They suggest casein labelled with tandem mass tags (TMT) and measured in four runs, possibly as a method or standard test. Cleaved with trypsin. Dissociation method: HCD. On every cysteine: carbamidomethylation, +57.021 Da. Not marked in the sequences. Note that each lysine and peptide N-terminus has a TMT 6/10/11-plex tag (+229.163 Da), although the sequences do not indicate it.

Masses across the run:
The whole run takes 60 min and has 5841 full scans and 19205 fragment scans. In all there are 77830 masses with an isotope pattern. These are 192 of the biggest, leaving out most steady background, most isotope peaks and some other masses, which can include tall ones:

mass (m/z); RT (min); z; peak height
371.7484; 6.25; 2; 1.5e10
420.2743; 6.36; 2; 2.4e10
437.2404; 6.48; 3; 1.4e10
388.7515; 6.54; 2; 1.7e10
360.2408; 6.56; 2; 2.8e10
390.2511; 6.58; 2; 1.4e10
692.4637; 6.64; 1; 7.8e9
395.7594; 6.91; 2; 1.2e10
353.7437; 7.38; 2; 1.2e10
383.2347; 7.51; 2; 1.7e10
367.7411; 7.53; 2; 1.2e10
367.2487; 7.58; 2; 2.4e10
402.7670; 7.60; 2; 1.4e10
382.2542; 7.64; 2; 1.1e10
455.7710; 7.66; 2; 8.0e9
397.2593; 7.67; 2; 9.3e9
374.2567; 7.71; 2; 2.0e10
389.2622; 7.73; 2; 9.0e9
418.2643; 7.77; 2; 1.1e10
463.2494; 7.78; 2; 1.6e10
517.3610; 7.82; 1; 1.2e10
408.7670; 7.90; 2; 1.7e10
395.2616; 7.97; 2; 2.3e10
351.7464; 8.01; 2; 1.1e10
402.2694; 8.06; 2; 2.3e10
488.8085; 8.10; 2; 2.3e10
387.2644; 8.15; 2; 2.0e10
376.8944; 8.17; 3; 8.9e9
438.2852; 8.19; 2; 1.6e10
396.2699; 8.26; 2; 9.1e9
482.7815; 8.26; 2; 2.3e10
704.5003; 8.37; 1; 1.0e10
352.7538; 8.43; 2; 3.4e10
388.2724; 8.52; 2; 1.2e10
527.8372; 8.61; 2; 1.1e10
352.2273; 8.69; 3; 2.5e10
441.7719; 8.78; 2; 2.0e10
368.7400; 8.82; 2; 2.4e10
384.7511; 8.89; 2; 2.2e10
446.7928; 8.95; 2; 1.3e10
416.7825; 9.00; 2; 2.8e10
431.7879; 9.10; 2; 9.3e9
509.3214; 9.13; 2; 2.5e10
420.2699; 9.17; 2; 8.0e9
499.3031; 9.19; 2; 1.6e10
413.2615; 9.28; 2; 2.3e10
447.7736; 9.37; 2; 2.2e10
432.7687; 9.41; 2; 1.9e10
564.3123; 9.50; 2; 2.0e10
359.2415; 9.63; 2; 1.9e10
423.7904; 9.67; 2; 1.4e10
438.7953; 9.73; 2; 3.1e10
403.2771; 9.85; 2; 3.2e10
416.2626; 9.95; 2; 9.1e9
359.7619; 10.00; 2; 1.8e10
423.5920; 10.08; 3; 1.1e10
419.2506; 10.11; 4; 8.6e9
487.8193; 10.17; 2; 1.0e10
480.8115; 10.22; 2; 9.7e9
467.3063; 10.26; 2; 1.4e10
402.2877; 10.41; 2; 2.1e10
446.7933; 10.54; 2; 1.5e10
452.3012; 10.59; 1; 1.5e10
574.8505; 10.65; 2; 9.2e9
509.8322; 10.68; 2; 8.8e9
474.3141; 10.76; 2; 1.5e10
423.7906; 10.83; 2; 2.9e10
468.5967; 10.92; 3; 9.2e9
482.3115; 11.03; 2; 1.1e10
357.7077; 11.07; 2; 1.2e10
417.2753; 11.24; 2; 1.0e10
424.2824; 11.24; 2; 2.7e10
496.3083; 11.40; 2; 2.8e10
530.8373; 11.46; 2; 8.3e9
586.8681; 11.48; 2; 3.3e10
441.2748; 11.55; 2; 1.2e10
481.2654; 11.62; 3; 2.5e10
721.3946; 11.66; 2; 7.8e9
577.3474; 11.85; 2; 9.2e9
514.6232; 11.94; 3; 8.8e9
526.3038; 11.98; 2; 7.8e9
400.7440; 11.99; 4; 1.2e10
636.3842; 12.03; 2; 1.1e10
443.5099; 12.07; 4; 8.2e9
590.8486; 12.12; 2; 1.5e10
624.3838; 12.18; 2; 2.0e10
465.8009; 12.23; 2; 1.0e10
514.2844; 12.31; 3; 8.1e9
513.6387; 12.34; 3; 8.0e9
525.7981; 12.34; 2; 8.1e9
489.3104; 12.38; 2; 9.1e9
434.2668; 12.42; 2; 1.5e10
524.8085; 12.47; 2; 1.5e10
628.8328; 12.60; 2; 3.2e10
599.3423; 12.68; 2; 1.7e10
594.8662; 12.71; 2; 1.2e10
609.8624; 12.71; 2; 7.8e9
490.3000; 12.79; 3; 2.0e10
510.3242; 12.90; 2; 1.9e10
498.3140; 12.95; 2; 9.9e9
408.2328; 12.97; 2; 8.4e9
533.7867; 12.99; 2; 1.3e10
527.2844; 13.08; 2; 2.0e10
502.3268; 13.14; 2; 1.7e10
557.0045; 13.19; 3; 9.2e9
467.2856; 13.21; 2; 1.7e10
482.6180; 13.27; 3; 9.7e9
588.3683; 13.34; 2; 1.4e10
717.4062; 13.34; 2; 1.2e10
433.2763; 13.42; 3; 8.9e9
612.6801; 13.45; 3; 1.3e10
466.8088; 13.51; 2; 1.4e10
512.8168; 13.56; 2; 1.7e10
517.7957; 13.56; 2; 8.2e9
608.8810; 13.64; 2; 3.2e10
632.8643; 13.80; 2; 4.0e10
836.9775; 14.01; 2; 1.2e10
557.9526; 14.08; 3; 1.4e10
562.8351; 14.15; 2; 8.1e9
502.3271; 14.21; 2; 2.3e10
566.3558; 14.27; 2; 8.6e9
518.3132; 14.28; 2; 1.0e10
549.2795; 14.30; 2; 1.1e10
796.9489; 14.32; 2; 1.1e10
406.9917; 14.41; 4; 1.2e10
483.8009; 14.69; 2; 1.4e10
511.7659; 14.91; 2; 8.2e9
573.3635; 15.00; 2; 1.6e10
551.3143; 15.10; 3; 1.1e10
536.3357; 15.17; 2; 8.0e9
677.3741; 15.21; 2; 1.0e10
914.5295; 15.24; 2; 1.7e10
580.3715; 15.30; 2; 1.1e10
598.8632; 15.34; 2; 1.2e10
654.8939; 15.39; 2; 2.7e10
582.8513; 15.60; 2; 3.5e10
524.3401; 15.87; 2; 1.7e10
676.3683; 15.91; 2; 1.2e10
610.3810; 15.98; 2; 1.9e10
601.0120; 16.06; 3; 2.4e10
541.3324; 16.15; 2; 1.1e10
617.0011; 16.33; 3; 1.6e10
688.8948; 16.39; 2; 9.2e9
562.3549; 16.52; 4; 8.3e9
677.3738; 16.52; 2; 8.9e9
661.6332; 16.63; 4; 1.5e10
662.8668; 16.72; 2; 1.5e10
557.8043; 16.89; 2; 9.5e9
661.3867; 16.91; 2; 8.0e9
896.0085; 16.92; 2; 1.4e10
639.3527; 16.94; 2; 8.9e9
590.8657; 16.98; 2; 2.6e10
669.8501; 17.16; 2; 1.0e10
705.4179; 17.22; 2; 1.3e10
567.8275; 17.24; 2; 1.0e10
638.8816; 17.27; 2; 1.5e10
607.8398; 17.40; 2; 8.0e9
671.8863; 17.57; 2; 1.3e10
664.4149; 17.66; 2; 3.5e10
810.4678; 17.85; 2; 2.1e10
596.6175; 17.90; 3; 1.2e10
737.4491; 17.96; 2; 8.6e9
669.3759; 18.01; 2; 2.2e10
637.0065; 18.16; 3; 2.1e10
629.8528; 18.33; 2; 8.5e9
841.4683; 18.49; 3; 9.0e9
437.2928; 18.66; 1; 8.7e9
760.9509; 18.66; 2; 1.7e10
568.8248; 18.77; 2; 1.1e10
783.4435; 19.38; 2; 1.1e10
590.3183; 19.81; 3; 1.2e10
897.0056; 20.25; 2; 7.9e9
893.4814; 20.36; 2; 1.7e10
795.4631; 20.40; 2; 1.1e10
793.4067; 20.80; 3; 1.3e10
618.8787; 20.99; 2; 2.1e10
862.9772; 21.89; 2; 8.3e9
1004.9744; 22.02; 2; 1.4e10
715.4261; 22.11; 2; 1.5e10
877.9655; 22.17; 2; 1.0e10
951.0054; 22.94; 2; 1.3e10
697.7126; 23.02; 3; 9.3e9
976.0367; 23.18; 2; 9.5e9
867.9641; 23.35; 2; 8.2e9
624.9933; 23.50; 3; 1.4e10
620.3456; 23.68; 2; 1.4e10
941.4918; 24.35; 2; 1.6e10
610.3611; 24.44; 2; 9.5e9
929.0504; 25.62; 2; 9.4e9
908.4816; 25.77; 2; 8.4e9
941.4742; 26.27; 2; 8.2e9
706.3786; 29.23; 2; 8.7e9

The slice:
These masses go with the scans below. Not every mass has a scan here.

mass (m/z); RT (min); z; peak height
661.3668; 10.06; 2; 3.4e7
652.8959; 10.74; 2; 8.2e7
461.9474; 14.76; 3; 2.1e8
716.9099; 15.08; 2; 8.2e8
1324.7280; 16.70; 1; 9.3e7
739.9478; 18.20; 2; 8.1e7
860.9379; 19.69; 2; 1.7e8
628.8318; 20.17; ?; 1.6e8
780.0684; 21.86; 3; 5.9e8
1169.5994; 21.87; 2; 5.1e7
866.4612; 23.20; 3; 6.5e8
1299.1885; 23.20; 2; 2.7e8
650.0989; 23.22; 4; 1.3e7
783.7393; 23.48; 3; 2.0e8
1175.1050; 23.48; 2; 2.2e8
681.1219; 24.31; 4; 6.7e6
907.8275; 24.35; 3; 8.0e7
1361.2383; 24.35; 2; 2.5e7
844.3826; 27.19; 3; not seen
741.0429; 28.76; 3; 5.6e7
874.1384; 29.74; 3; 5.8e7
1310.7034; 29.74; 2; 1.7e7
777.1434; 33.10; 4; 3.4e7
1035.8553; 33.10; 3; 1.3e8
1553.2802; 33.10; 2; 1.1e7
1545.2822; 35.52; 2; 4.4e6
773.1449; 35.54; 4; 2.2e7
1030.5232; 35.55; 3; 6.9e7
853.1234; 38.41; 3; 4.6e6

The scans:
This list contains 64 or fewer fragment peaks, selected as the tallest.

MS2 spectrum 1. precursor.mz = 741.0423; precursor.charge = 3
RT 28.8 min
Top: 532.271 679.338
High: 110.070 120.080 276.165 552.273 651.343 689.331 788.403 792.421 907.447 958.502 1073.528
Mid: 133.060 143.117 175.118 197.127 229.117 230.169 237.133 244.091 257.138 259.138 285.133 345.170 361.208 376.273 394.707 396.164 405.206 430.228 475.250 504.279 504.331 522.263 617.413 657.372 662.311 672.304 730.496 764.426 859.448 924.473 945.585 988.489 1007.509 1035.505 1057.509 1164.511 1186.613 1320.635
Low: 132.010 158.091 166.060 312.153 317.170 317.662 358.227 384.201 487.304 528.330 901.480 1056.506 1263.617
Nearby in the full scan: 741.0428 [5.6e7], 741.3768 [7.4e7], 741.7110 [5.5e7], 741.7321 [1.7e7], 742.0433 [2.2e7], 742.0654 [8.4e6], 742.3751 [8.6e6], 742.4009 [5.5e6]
Assignments: y1 = 175.12 | y2 = 276.17 | y3 = 405.21 | y4 = 552.27 | y5 = 689.33 | y5++ = 345.17 | y6 = 788.40 | y6++ = 394.71 | y7 = 901.48 | y8 = 958.50 | y9 = 1073.53 | y10 = 1186.61 | b1 = 361.21 | b2 = 475.25 | b3 = 532.27 | b4 = 679.34 | b5 = 792.42 | b6 = 907.45 | b7 = 1035.51 | b9 = 1263.62 | b10 = 1320.64 | y1-NH3 = 158.09 | y2-NH3 = 259.14 | y5-NH3 = 672.30 | y9-NH3 = 1056.51 | b4-NH3 = 662.31 | a3 = 504.28 | a4 = 651.34 | a5 = 764.43 | a7 = 1007.51 | internal ID = 229.12 | internal VH = 237.13 | internal DQ = 244.09 | internal HF-CO = 257.14 | internal HF = 285.13 | internal VHF = 384.20 | Imm-H = 110.07 | Imm-F = 120.08 | cleaved tag = 230.17
Leading candidate: MNGFIDQIDGIVHFETR, 99%

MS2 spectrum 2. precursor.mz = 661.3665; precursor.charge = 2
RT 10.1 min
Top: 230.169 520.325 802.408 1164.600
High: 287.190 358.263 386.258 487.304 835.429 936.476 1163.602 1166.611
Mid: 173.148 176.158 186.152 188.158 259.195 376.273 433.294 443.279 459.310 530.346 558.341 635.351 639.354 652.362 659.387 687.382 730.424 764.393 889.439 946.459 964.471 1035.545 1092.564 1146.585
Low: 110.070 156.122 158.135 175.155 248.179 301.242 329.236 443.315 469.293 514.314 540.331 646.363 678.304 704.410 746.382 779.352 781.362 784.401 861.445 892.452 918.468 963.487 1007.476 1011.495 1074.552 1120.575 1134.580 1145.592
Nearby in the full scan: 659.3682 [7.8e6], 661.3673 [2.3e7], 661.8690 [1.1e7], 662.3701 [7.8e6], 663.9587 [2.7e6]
Assignments: y1 = 376.27 | y2 = 433.29 | y3 = 520.33 | y4 = 635.35 | y5 = 764.39 | y6 = 835.43 | y7 = 936.48 | y8 = 1035.55 | b1 = 287.19 | b2 = 386.26 | b3 = 487.30 | b4 = 558.34 | b5 = 687.38 | b6 = 802.41 | b7 = 889.44 | b8 = 946.46 | y5-H2O = 746.38 | y7-H2O = 918.47 | b3-H2O = 469.29 | b4-H2O = 540.33 | b6-H2O = 784.40 | a1 = 259.20 | a2 = 358.26 | a3 = 459.31 | a4 = 530.35 | a5 = 659.39 | a7 = 861.45 | precursor-H2O++ = 652.36 | cleaved tag = 230.17
Leading candidate: GVTAEDSGK, 99%

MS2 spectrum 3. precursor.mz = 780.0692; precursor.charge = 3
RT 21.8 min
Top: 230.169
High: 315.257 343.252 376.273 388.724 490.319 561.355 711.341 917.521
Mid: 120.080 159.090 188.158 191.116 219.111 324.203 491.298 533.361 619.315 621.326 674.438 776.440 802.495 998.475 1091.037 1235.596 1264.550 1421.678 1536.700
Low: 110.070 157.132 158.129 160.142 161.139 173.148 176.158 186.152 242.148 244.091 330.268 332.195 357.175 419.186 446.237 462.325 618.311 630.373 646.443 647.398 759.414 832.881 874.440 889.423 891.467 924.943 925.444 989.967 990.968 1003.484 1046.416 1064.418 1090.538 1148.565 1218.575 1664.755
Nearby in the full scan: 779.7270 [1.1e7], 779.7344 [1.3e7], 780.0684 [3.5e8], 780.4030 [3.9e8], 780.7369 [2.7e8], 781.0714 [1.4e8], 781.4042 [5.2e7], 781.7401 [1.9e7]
Assignments: y1 = 376.27 | y2 = 491.30 | y3 = 647.40 | y3++ = 324.20 | y4 = 776.44 | y4++ = 388.72 | y5 = 891.47 | y5++ = 446.24 | y7 = 1148.57 | y8 = 1235.60 | y9 = 1421.68 | y9++ = 711.34 | y10 = 1536.70 | y11 = 1664.76 | y11++ = 832.88 | y12++ = 889.42 | y13++ = 924.94 | y14++ = 998.48 | b1 = 343.25 | b2 = 490.32 | b3 = 561.36 | b4 = 674.44 | b5 = 802.50 | b6 = 917.52 | y3-NH3 = 630.37 | y4-NH3 = 759.41 | y5-NH3 = 874.44 | y6-NH3 = 1003.48 | y8-NH3 = 1218.58 | y14-NH3++ = 989.97 | a1 = 315.26 | a2 = 462.33 | a3 = 533.36 | a4 = 646.44 | internal FA-CO = 191.12 | internal FA = 219.11 | internal LQ = 242.15 | internal QD = 244.09 | internal FAL = 332.20 | internal LQD = 357.18 | Imm-F = 120.08 | Imm-W = 159.09 | cleaved tag = 230.17 | y13++ M+1 = 925.44
Leading candidate: IFALQDWSQEDERDK, 99%

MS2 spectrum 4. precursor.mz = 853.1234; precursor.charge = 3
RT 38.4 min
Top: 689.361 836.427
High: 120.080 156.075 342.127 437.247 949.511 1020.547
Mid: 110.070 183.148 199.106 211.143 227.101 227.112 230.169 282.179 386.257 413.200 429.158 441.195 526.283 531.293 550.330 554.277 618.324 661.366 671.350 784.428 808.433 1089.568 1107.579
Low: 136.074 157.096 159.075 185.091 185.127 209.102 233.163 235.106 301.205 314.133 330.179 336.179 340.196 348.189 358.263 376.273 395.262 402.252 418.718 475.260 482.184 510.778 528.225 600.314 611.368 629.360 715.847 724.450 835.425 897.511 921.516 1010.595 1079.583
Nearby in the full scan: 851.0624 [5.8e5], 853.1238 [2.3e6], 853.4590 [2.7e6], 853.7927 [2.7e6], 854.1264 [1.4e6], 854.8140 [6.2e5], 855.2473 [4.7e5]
Assignments: y1 = 156.08 | y2 = 227.11 | y3 = 340.20 | y4 = 437.25 | y5 = 550.33 | y7 = 784.43 | y8 = 897.51 | y9 = 1010.60 | b1 = 301.21 | b2 = 402.25 | b3 = 531.29 | b4 = 618.32 | b5 = 689.36 | b6 = 836.43 | b7 = 949.51 | b8 = 1020.55 | b9 = 1107.58 | y2-H2O = 209.10 | b4-H2O = 600.31 | b5-H2O = 671.35 | b9-H2O = 1089.57 | a5 = 661.37 | a6 = 808.43 | a7 = 921.52 | a9 = 1079.58 | internal SP-CO = 157.10 | internal SA = 159.08 | internal LP-CO = 183.15 | internal SP = 185.09 | internal IA = 185.13 | internal PE-CO = 199.11 | internal LP = 211.14 | internal PE = 227.10 | internal SF = 235.11 | internal PLA = 282.18 | internal SPE = 314.13 | internal ISF-H2O = 330.18 | internal PED = 342.13 | internal ISF = 348.19 | internal LPLA = 395.26 | internal SPED = 429.16 | internal PEDV = 441.20 | internal PEDVL = 554.28 | Imm-H = 110.07 | Imm-F = 120.08 | cleaved tag = 230.17
Leading candidate: ATESAFIASPEDVLISFLPLAH, 99%

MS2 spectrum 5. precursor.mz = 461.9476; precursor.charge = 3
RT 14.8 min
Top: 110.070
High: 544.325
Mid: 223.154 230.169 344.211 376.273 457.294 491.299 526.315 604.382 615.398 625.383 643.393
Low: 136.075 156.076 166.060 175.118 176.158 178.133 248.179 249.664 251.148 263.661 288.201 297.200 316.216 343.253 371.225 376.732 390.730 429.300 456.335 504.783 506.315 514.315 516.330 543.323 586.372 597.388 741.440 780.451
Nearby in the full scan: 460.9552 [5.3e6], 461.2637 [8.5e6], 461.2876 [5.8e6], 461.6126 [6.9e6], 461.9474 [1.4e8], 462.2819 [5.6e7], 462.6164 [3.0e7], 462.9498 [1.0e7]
Assignments: y1 = 376.27 | y2 = 491.30 | y3 = 604.38 | y4 = 741.44 | y4++ = 371.23 | b1 = 344.21 | b2 = 457.29 | b3 = 544.33 | b4 = 643.39 | b5 = 780.45 | b5++ = 390.73 | b7++ = 504.78 | y3-H2O = 586.37 | b3-H2O = 526.32 | b4-H2O = 625.38 | a1 = 316.22 | a2 = 429.30 | a3 = 516.33 | a4 = 615.40 | internal HI-CO = 223.15 | internal HI = 251.15 | Imm-H = 110.07 | cleaved tag = 230.17
Leading candidate: NLSVHIDK, 99%

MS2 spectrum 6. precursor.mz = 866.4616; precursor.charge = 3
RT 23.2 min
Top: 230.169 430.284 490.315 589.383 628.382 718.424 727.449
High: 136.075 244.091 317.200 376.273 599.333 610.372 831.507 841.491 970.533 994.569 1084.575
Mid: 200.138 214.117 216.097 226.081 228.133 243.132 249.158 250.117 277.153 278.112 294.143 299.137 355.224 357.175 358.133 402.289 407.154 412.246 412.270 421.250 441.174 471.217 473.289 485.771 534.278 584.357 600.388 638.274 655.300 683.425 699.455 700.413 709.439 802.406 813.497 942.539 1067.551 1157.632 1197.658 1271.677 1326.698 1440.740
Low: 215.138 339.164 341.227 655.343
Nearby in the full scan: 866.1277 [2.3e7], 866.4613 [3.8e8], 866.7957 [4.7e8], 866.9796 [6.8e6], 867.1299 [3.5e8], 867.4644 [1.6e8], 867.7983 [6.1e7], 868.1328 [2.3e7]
Assignments: y1 = 376.27 | y2 = 490.32 | y3 = 589.38 | y4 = 718.42 | y5 = 831.51 | y6 = 994.57 | y7 = 1157.63 | y8 = 1271.68 | b1 = 317.20 | b2 = 430.28 | b4 = 628.38 | b5 = 727.45 | b6 = 841.49 | b7 = 970.53 | b8 = 1084.58 | b9 = 1197.66 | b10 = 1326.70 | b11 = 1440.74 | y2-NH3 = 473.29 | y4-H2O = 700.41 | y5-H2O = 813.50 | b2-H2O = 412.27 | b4-H2O = 610.37 | b5-H2O = 709.44 | b8-NH3 = 1067.55 | a2 = 402.29 | a4 = 600.39 | a5 = 699.46 | a7 = 942.54 | internal NL-CO = 200.14 | internal VN = 214.12 | internal LE-CO = 215.14 | internal NE-CO = 216.10 | internal NE-H2O = 226.08 | internal NL = 228.13 | internal LE = 243.13 | internal NE = 244.09 | internal YL-CO = 249.16 | internal NY-CO = 250.12 | internal YL = 277.15 | internal NY = 278.11 | internal ENL-H2O = 339.16 | internal ENL = 357.18 | internal NEN = 358.13 | internal ENY = 407.15 | internal NYY = 441.17 | internal NENL = 471.22 | internal PTVNEN = 655.30 | Imm-Y = 136.08 | cleaved tag = 230.17
Leading candidate: SIPTVNENLENYYLEVNK, 99%

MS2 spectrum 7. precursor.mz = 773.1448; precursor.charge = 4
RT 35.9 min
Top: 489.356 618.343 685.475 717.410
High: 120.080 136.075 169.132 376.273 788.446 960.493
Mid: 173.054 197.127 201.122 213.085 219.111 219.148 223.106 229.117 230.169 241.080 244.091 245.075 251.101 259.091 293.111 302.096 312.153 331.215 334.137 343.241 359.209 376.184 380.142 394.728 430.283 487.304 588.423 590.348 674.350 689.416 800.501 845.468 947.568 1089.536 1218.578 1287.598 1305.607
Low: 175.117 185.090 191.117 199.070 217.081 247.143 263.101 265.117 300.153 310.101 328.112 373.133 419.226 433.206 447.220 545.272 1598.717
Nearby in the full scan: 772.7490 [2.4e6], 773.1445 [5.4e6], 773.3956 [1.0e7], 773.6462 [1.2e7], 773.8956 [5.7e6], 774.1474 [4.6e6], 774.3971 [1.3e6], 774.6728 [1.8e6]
Assignments: y1 = 376.27 | y2 = 489.36 | y3 = 588.42 | y4 = 685.48 | y4++ = 343.24 | y5 = 800.50 | y6 = 947.57 | b1 = 331.22 | b2 = 430.28 | b3 = 487.30 | b4 = 618.34 | b5 = 717.41 | b6 = 788.45 | b7 = 845.47 | b8 = 960.49 | b9 = 1089.54 | b10 = 1218.58 | b11 = 1305.61 | b11-H2O = 1287.60 | a4 = 590.35 | a5 = 689.42 | internal PV-CO = 169.13 | internal GD = 173.05 | internal DP-CO = 185.09 | internal FA-CO = 191.12 | internal PV = 197.13 | internal ES-H2O = 199.07 | internal EV-CO = 201.12 | internal DP = 213.09 | internal ES = 217.08 | internal FA = 219.11 | internal VF-CO = 219.15 | internal SY-CO = 223.11 | internal EV = 229.12 | internal EE-H2O = 241.08 | internal AGD = 244.09 | internal DE = 245.08 | internal VF = 247.14 | internal SY = 251.10 | internal EE = 259.09 | internal FD = 263.10 | internal YE-CO = 265.12 | internal YE = 293.11 | internal ADL = 300.15 | internal GDE = 302.10 | internal DPV = 312.15 | internal FAD = 334.14 | internal AGDE = 373.13 | internal EVF = 376.18 | internal ESY = 380.14 | internal VFAD = 433.21 | internal EVFA = 447.22 | Imm-F = 120.08 | Imm-Y = 136.08 | cleaved tag = 230.17
Leading candidate: TVGMVAGDEESYEVFADLFDPVIK, 99%

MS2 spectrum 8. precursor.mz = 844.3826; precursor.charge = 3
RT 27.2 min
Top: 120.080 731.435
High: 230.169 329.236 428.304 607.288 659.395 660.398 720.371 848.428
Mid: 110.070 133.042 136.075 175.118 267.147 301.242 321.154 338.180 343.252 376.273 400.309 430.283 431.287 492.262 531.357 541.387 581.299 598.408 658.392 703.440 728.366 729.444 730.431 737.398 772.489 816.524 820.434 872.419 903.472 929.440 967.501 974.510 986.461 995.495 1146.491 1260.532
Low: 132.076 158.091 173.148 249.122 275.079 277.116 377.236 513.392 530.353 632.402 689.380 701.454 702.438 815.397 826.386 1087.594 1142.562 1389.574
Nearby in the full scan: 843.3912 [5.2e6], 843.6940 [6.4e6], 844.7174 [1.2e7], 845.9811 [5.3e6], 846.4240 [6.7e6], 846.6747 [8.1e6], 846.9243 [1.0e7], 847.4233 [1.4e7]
Assignments: y1 = 175.12 | y2 = 338.18 | y5 = 581.30 | y6 = 728.37 | y7 = 815.40 | y8 = 872.42 | y9 = 929.44 | y10 = 986.46 | y11 = 1146.49 | y12 = 1260.53 | y13 = 1389.57 | b1 = 377.24 | b2 = 492.26 | b3 = 607.29 | b4 = 720.37 | b5 = 848.43 | b6 = 995.50 | b7 = 1142.56 | y1-NH3 = 158.09 | y2-NH3 = 321.15 | a5 = 820.43 | a6 = 967.50 | internal CGG = 275.08 | Imm-F = 120.08 | Imm-C(cam) = 133.04 | Imm-Y = 136.08 | cleaved tag = 230.17
Leading candidate: FDDLQFFENCGGGSFGSVYR, 99%

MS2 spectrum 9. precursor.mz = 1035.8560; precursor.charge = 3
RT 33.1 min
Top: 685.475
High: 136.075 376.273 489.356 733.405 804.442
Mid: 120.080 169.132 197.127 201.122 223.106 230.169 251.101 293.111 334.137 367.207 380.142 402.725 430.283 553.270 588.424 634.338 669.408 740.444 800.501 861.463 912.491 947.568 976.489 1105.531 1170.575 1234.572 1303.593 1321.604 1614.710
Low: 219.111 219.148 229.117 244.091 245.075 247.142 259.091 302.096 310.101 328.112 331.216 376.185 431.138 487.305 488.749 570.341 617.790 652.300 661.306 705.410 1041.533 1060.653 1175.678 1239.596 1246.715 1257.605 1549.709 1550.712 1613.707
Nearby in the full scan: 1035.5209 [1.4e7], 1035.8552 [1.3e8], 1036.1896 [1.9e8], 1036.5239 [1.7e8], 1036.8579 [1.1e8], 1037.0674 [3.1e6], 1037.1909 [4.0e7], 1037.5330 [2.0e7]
Relative to scan 7, this peptide measures about 16.00 Da heavier. Recurring here: that scan's b2, b3, y1, y2, y3, y4, y5 and y6. Moved by the same mass: that scan's b4 to 634.34, b5 to 733.41, b6 to 804.44, b7 to 861.46, b8 to 976.49.
Assignments: y1 = 376.27 | y2 = 489.36 | y3 = 588.42 | y4 = 685.48 | y5 = 800.50 | y6 = 947.57 | y7 = 1060.65 | y8 = 1175.68 | y9 = 1246.72 | b1 = 331.22 | b2 = 430.28 | b3 = 487.31 | b4 = 634.34 | b5 = 733.41 | b6 = 804.44 | b7 = 861.46 | b8 = 976.49 | b9 = 1105.53 | b10 = 1234.57 | b11 = 1321.60 | b13 = 1613.71 | b4-CH4SO = 570.34 | b5-CH4SO = 669.41 | b6-CH4SO = 740.44 | b8-CH4SO = 912.49 | b9-CH4SO = 1041.53 | b10-CH4SO = 1170.58 | b11-CH4SO = 1257.61 | b11-H2O = 1303.59 | b13-CH4SO = 1549.71 | a5 = 705.41 | internal PV-CO = 169.13 | internal PV = 197.13 | internal EV-CO = 201.12 | internal FA = 219.11 | internal VF-CO = 219.15 | internal SY-CO = 223.11 | internal EV = 229.12 | internal AGD = 244.09 | internal DE = 245.08 | internal VF = 247.14 | internal SY = 251.10 | internal EE = 259.09 | internal YE = 293.11 | internal GDE = 302.10 | internal FAD = 334.14 | internal EVF = 376.19 | internal ESY = 380.14 | internal GDEE = 431.14 | Imm-F = 120.08 | Imm-Y = 136.08 | cleaved tag = 230.17 | b13-CH4SO M+1 = 1550.71 | b13 M+1 = 1614.71
Leading candidate: TVGM(ox)VAGDEESYEVFADLFDPVIK, 99%

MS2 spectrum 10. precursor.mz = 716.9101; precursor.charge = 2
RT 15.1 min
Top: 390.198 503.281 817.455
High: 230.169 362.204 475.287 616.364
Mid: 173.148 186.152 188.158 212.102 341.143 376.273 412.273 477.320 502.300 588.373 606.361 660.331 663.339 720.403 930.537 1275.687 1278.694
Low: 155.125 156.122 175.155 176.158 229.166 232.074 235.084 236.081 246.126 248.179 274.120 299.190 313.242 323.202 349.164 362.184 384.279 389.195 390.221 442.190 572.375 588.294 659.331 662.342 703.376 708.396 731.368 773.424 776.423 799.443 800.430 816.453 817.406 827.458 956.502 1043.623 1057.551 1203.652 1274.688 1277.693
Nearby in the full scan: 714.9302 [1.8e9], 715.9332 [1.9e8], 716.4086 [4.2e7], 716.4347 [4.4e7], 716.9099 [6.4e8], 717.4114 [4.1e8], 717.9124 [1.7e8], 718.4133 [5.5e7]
Assignments: y1 = 376.27 | y2 = 477.32 | y3 = 606.36 | y4 = 720.40 | y5 = 817.46 | y6 = 930.54 | y7 = 1043.62 | b1 = 390.20 | b2 = 503.28 | b3 = 616.36 | b5 = 827.46 | b6 = 956.50 | b7 = 1057.55 | y4-NH3 = 703.38 | y5-H2O = 799.44 | y5-NH3 = 800.43 | a1 = 362.20 | a2 = 475.29 | a3 = 588.37 | precursor-NH3++ = 708.40 | internal PN = 212.10 | internal PNE = 341.14 | internal PNET = 442.19 | cleaved tag = 230.17
Leading candidate: CIIPNETK, 50%; or CLIPNETK, 50%
Mass alone cannot separate the I and L versions.

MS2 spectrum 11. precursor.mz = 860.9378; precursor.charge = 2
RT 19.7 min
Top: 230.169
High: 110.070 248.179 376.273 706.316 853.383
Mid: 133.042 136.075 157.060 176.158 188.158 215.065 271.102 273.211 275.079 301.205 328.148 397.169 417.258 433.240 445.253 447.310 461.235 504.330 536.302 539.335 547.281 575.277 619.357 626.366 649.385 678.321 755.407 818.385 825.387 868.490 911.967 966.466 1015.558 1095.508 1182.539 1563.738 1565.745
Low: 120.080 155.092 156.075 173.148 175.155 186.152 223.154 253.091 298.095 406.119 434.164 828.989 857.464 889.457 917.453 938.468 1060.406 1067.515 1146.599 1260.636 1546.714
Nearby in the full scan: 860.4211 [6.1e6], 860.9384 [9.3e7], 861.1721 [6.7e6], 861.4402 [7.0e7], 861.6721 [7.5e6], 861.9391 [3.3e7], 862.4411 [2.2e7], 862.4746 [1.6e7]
Assignments: y1 = 376.27 | y2 = 539.34 | y3 = 626.37 | y4 = 755.41 | y5 = 868.49 | y6 = 1015.56 | y7 = 1146.60 | y8 = 1260.64 | b1 = 301.21 | b2 = 461.24 | b3 = 575.28 | b4 = 706.32 | b5 = 853.38 | b6 = 966.47 | b7 = 1095.51 | b8 = 1182.54 | a1 = 273.21 | a2 = 433.24 | a3 = 547.28 | a4 = 678.32 | a5 = 825.39 | a6 = 938.47 | a7 = 1067.52 | internal CNM = 406.12 | Imm-F = 120.08 | Imm-C(cam) = 133.04 | Imm-Y = 136.08 | cleaved tag = 230.17
Leading candidate: ACNMFLESYK, 99%

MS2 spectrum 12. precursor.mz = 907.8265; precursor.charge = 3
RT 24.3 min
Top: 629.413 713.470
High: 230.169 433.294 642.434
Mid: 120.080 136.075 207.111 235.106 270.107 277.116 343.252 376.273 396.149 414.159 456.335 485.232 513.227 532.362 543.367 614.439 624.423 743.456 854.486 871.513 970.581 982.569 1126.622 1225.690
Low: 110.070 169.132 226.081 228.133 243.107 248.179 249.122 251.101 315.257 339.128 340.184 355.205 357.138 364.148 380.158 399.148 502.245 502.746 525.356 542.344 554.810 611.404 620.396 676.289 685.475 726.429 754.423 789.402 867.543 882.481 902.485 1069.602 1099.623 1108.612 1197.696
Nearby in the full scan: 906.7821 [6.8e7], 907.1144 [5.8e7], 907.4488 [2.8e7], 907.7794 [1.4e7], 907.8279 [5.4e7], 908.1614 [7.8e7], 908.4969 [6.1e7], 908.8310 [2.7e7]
Assignments: y1 = 376.27 | y2 = 433.29 | y3 = 532.36 | y4 = 629.41 | y5 = 743.46 | y6 = 871.51 | y7 = 970.58 | y8 = 1099.62 | b1 = 343.25 | b2 = 456.34 | b3 = 543.37 | b4 = 642.43 | b5 = 713.47 | b7 = 867.54 | b8 = 982.57 | b9 = 1069.60 | b10 = 1126.62 | b11 = 1225.69 | y4-H2O = 611.40 | y5-NH3 = 726.43 | y6-NH3 = 854.49 | b3-H2O = 525.36 | b4-H2O = 624.42 | b10-H2O = 1108.61 | a1 = 315.26 | a4 = 614.44 | a5 = 685.48 | a11 = 1197.70 | internal SF-CO = 207.11 | internal VQ = 228.13 | internal SF = 235.11 | internal QN = 243.11 | internal FE-CO = 249.12 | internal YS = 251.10 | internal PGD = 270.11 | internal FE = 277.12 | internal PGDS = 357.14 | internal SFE = 364.15 | internal PGDSG = 414.16 | internal PGDSGV = 513.23 | Imm-F = 120.08 | Imm-Y = 136.08 | cleaved tag = 230.17
Leading candidate: IISVAPGDSGVYSFEVQNPVGK, 99%

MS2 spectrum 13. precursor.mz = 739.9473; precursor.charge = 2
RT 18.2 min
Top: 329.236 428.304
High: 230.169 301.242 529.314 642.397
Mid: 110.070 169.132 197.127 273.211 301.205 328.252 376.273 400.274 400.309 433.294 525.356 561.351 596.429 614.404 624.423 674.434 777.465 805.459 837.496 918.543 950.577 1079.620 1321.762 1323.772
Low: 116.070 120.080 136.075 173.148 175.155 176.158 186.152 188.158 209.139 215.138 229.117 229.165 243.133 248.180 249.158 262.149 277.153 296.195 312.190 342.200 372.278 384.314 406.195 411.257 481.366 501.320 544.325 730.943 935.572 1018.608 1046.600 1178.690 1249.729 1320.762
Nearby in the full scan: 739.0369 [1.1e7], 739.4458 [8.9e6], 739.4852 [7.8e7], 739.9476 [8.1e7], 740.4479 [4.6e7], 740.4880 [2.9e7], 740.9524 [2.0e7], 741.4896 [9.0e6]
Assignments: y1 = 376.27 | y2 = 433.29 | y3 = 561.35 | y4 = 674.43 | y5 = 837.50 | y6 = 950.58 | y7 = 1079.62 | y8 = 1178.69 | b1 = 301.21 | b2 = 400.27 | b3 = 529.31 | b4 = 642.40 | b5 = 805.46 | b6 = 918.54 | b7 = 1046.60 | y3-NH3 = 544.33 | a1 = 273.21 | a2 = 372.28 | a3 = 501.32 | a4 = 614.40 | a5 = 777.47 | a7 = 1018.61 | precursor-H2O++ = 730.94 | internal VEL = 342.20 | internal ELY = 406.20 | Imm-Y = 136.08 | cleaved tag = 230.17
Leading candidate: AVELYIQGK, 50%; or AVEIYIQGK, 50%
Mass alone cannot separate the I and L versions.

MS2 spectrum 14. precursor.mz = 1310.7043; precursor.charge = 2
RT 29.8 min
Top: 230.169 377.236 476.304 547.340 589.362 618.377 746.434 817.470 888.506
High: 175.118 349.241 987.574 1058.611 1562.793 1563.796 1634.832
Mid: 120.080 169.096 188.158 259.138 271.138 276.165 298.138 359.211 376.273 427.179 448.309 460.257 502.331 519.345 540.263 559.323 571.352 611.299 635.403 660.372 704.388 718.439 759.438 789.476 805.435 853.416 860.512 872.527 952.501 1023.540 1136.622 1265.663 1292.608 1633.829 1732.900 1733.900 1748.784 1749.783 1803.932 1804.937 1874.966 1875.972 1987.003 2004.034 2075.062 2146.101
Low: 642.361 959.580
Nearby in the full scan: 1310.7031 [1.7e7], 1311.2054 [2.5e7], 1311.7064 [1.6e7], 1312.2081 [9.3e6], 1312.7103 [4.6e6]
Assignments: y1 = 175.12 | y2 = 276.17 | y4 = 502.33 | y5 = 589.36 | y6 = 704.39 | y7 = 805.44 | y8 = 952.50 | y9 = 1023.54 | y10 = 1136.62 | y11 = 1265.66 | y14 = 1562.79 | y15 = 1633.83 | y16 = 1732.90 | y17 = 1803.93 | y18 = 1874.97 | b1 = 377.24 | b2 = 476.30 | b3 = 547.34 | b4 = 618.38 | b5 = 746.43 | b6 = 817.47 | b7 = 888.51 | b8 = 987.57 | b9 = 1058.61 | y2-NH3 = 259.14 | y5-H2O = 571.35 | a1 = 349.24 | a2 = 448.31 | a3 = 519.35 | a5 = 718.44 | a6 = 789.48 | a7 = 860.51 | a8 = 959.58 | internal AP = 169.10 | internal AAQ = 271.14 | internal PAE = 298.14 | internal PAEE = 427.18 | internal PAEEL = 540.26 | internal PAEELA = 611.30 | Imm-F = 120.08 | cleaved tag = 230.17 | y14 M+1 = 1563.80 | y15 M+1 = 1634.83 | y16 M+1 = 1733.90 | y17 M+1 = 1804.94 | y18 M+1 = 1875.97
Leading candidate: FVAAQAAVAPAEELAFTDSLITR, 99%
Likely co-fragmented peptide: ETVTVLPGASFFSSDESFAMIR (2+), giving b2 = 460.26 | b3 = 559.32 | b4 = 660.37 | b5 = 759.44 | y7 = 853.42 | b6 = 872.53 | y16 = 1748.78

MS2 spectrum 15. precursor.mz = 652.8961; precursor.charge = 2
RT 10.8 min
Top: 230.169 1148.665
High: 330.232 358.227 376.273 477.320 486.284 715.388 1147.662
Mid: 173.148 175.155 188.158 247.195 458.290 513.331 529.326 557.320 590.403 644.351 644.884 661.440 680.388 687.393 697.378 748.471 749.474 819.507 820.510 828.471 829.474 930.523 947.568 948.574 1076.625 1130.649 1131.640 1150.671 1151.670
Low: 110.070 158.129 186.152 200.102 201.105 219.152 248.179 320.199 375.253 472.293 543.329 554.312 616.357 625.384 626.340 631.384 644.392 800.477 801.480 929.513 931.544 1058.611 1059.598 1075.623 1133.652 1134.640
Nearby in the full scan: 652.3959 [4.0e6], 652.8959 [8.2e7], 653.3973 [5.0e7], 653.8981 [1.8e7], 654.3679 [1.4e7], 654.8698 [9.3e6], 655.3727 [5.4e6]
Assignments: y1 = 376.27 | y2 = 477.32 | y3 = 590.40 | y4 = 661.44 | y5 = 748.47 | y6 = 819.51 | y7 = 947.57 | b1 = 358.23 | b2 = 486.28 | b3 = 557.32 | b4 = 644.35 | b5 = 715.39 | b6 = 828.47 | b7 = 929.51 | b4-H2O = 626.34 | b5-H2O = 697.38 | a1 = 330.23 | a2 = 458.29 | a3 = 529.33 | a4 = 616.36 | a5 = 687.39 | a6 = 800.48 | cleaved tag = 230.17 | a6 M+1 = 801.48
Leading candidate: QQASAITK, 99%

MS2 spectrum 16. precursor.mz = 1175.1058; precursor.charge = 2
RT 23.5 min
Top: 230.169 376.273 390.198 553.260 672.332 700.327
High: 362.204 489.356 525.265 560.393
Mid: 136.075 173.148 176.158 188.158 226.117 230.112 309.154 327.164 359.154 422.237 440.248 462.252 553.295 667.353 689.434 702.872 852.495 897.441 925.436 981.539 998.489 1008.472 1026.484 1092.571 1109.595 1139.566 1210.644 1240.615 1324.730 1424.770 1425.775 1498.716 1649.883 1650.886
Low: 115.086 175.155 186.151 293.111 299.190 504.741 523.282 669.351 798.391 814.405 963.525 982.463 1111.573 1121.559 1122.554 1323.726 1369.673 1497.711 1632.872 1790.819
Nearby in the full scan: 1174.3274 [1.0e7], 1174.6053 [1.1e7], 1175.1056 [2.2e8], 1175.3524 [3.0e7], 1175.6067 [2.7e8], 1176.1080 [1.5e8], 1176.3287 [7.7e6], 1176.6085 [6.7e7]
Assignments: y1 = 376.27 | y2 = 489.36 | y3 = 560.39 | y4 = 689.43 | y5 = 852.50 | y6 = 981.54 | y7 = 1109.60 | y8 = 1210.64 | y9 = 1323.73 | y10 = 1424.77 | y12 = 1649.88 | b1 = 390.20 | b2 = 553.26 | b3 = 700.33 | b5 = 925.44 | b6 = 1026.48 | b7 = 1139.57 | b8 = 1240.62 | b10 = 1497.71 | y6-H2O = 963.53 | y7-NH3 = 1092.57 | b6-H2O = 1008.47 | b7-H2O = 1121.56 | a1 = 362.20 | a2 = 525.27 | a3 = 672.33 | a5 = 897.44 | a6 = 998.49 | a7 = 1111.57 | internal PQ = 226.12 | internal QT = 230.11 | internal EY = 293.11 | internal PQT-H2O = 309.15 | internal PQT = 327.16 | internal TQE = 359.15 | internal PQTI = 440.25 | internal PQTITQ = 669.35 | Imm-Y = 136.08 | cleaved tag = 230.17 | y9 M+1 = 1324.73 | y10 M+1 = 1425.78 | b10 M+1 = 1498.72 | y12 M+1 = 1650.89
Leading candidate: CYFPQTITQEYEAIK, 99%

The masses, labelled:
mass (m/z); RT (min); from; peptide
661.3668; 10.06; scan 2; GVTAEDSGK
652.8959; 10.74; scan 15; QQASAITK
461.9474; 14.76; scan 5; NLSVHIDK
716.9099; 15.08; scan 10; CIIPNETK (I or L uncertain)
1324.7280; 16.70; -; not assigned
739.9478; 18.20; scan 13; AVELYIQGK (I or L uncertain)
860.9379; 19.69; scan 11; ACNMFLESYK
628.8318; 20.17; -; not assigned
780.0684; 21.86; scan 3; IFALQDWSQEDERDK
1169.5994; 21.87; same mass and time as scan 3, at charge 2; IFALQDWSQEDERDK
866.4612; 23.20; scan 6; SIPTVNENLENYYLEVNK
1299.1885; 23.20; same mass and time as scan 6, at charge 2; SIPTVNENLENYYLEVNK
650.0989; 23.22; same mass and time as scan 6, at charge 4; SIPTVNENLENYYLEVNK
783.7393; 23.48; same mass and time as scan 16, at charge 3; CYFPQTITQEYEAIK
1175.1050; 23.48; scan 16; CYFPQTITQEYEAIK
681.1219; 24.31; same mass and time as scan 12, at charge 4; IISVAPGDSGVYSFEVQNPVGK
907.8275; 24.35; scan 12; IISVAPGDSGVYSFEVQNPVGK
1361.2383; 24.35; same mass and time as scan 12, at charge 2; IISVAPGDSGVYSFEVQNPVGK
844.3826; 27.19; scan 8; FDDLQFFENCGGGSFGSVYR
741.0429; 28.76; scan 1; MNGFIDQIDGIVHFETR
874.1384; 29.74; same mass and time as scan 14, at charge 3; FVAAQAAVAPAEELAFTDSLITR
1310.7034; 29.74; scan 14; FVAAQAAVAPAEELAFTDSLITR
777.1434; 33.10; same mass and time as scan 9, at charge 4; TVGM(ox)VAGDEESYEVFADLFDPVIK
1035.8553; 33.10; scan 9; TVGM(ox)VAGDEESYEVFADLFDPVIK
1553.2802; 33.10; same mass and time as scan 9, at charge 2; TVGM(ox)VAGDEESYEVFADLFDPVIK
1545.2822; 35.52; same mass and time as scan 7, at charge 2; TVGMVAGDEESYEVFADLFDPVIK
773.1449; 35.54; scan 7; TVGMVAGDEESYEVFADLFDPVIK
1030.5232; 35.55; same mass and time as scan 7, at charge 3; TVGMVAGDEESYEVFADLFDPVIK
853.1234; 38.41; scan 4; ATESAFIASPEDVLISFLPLAH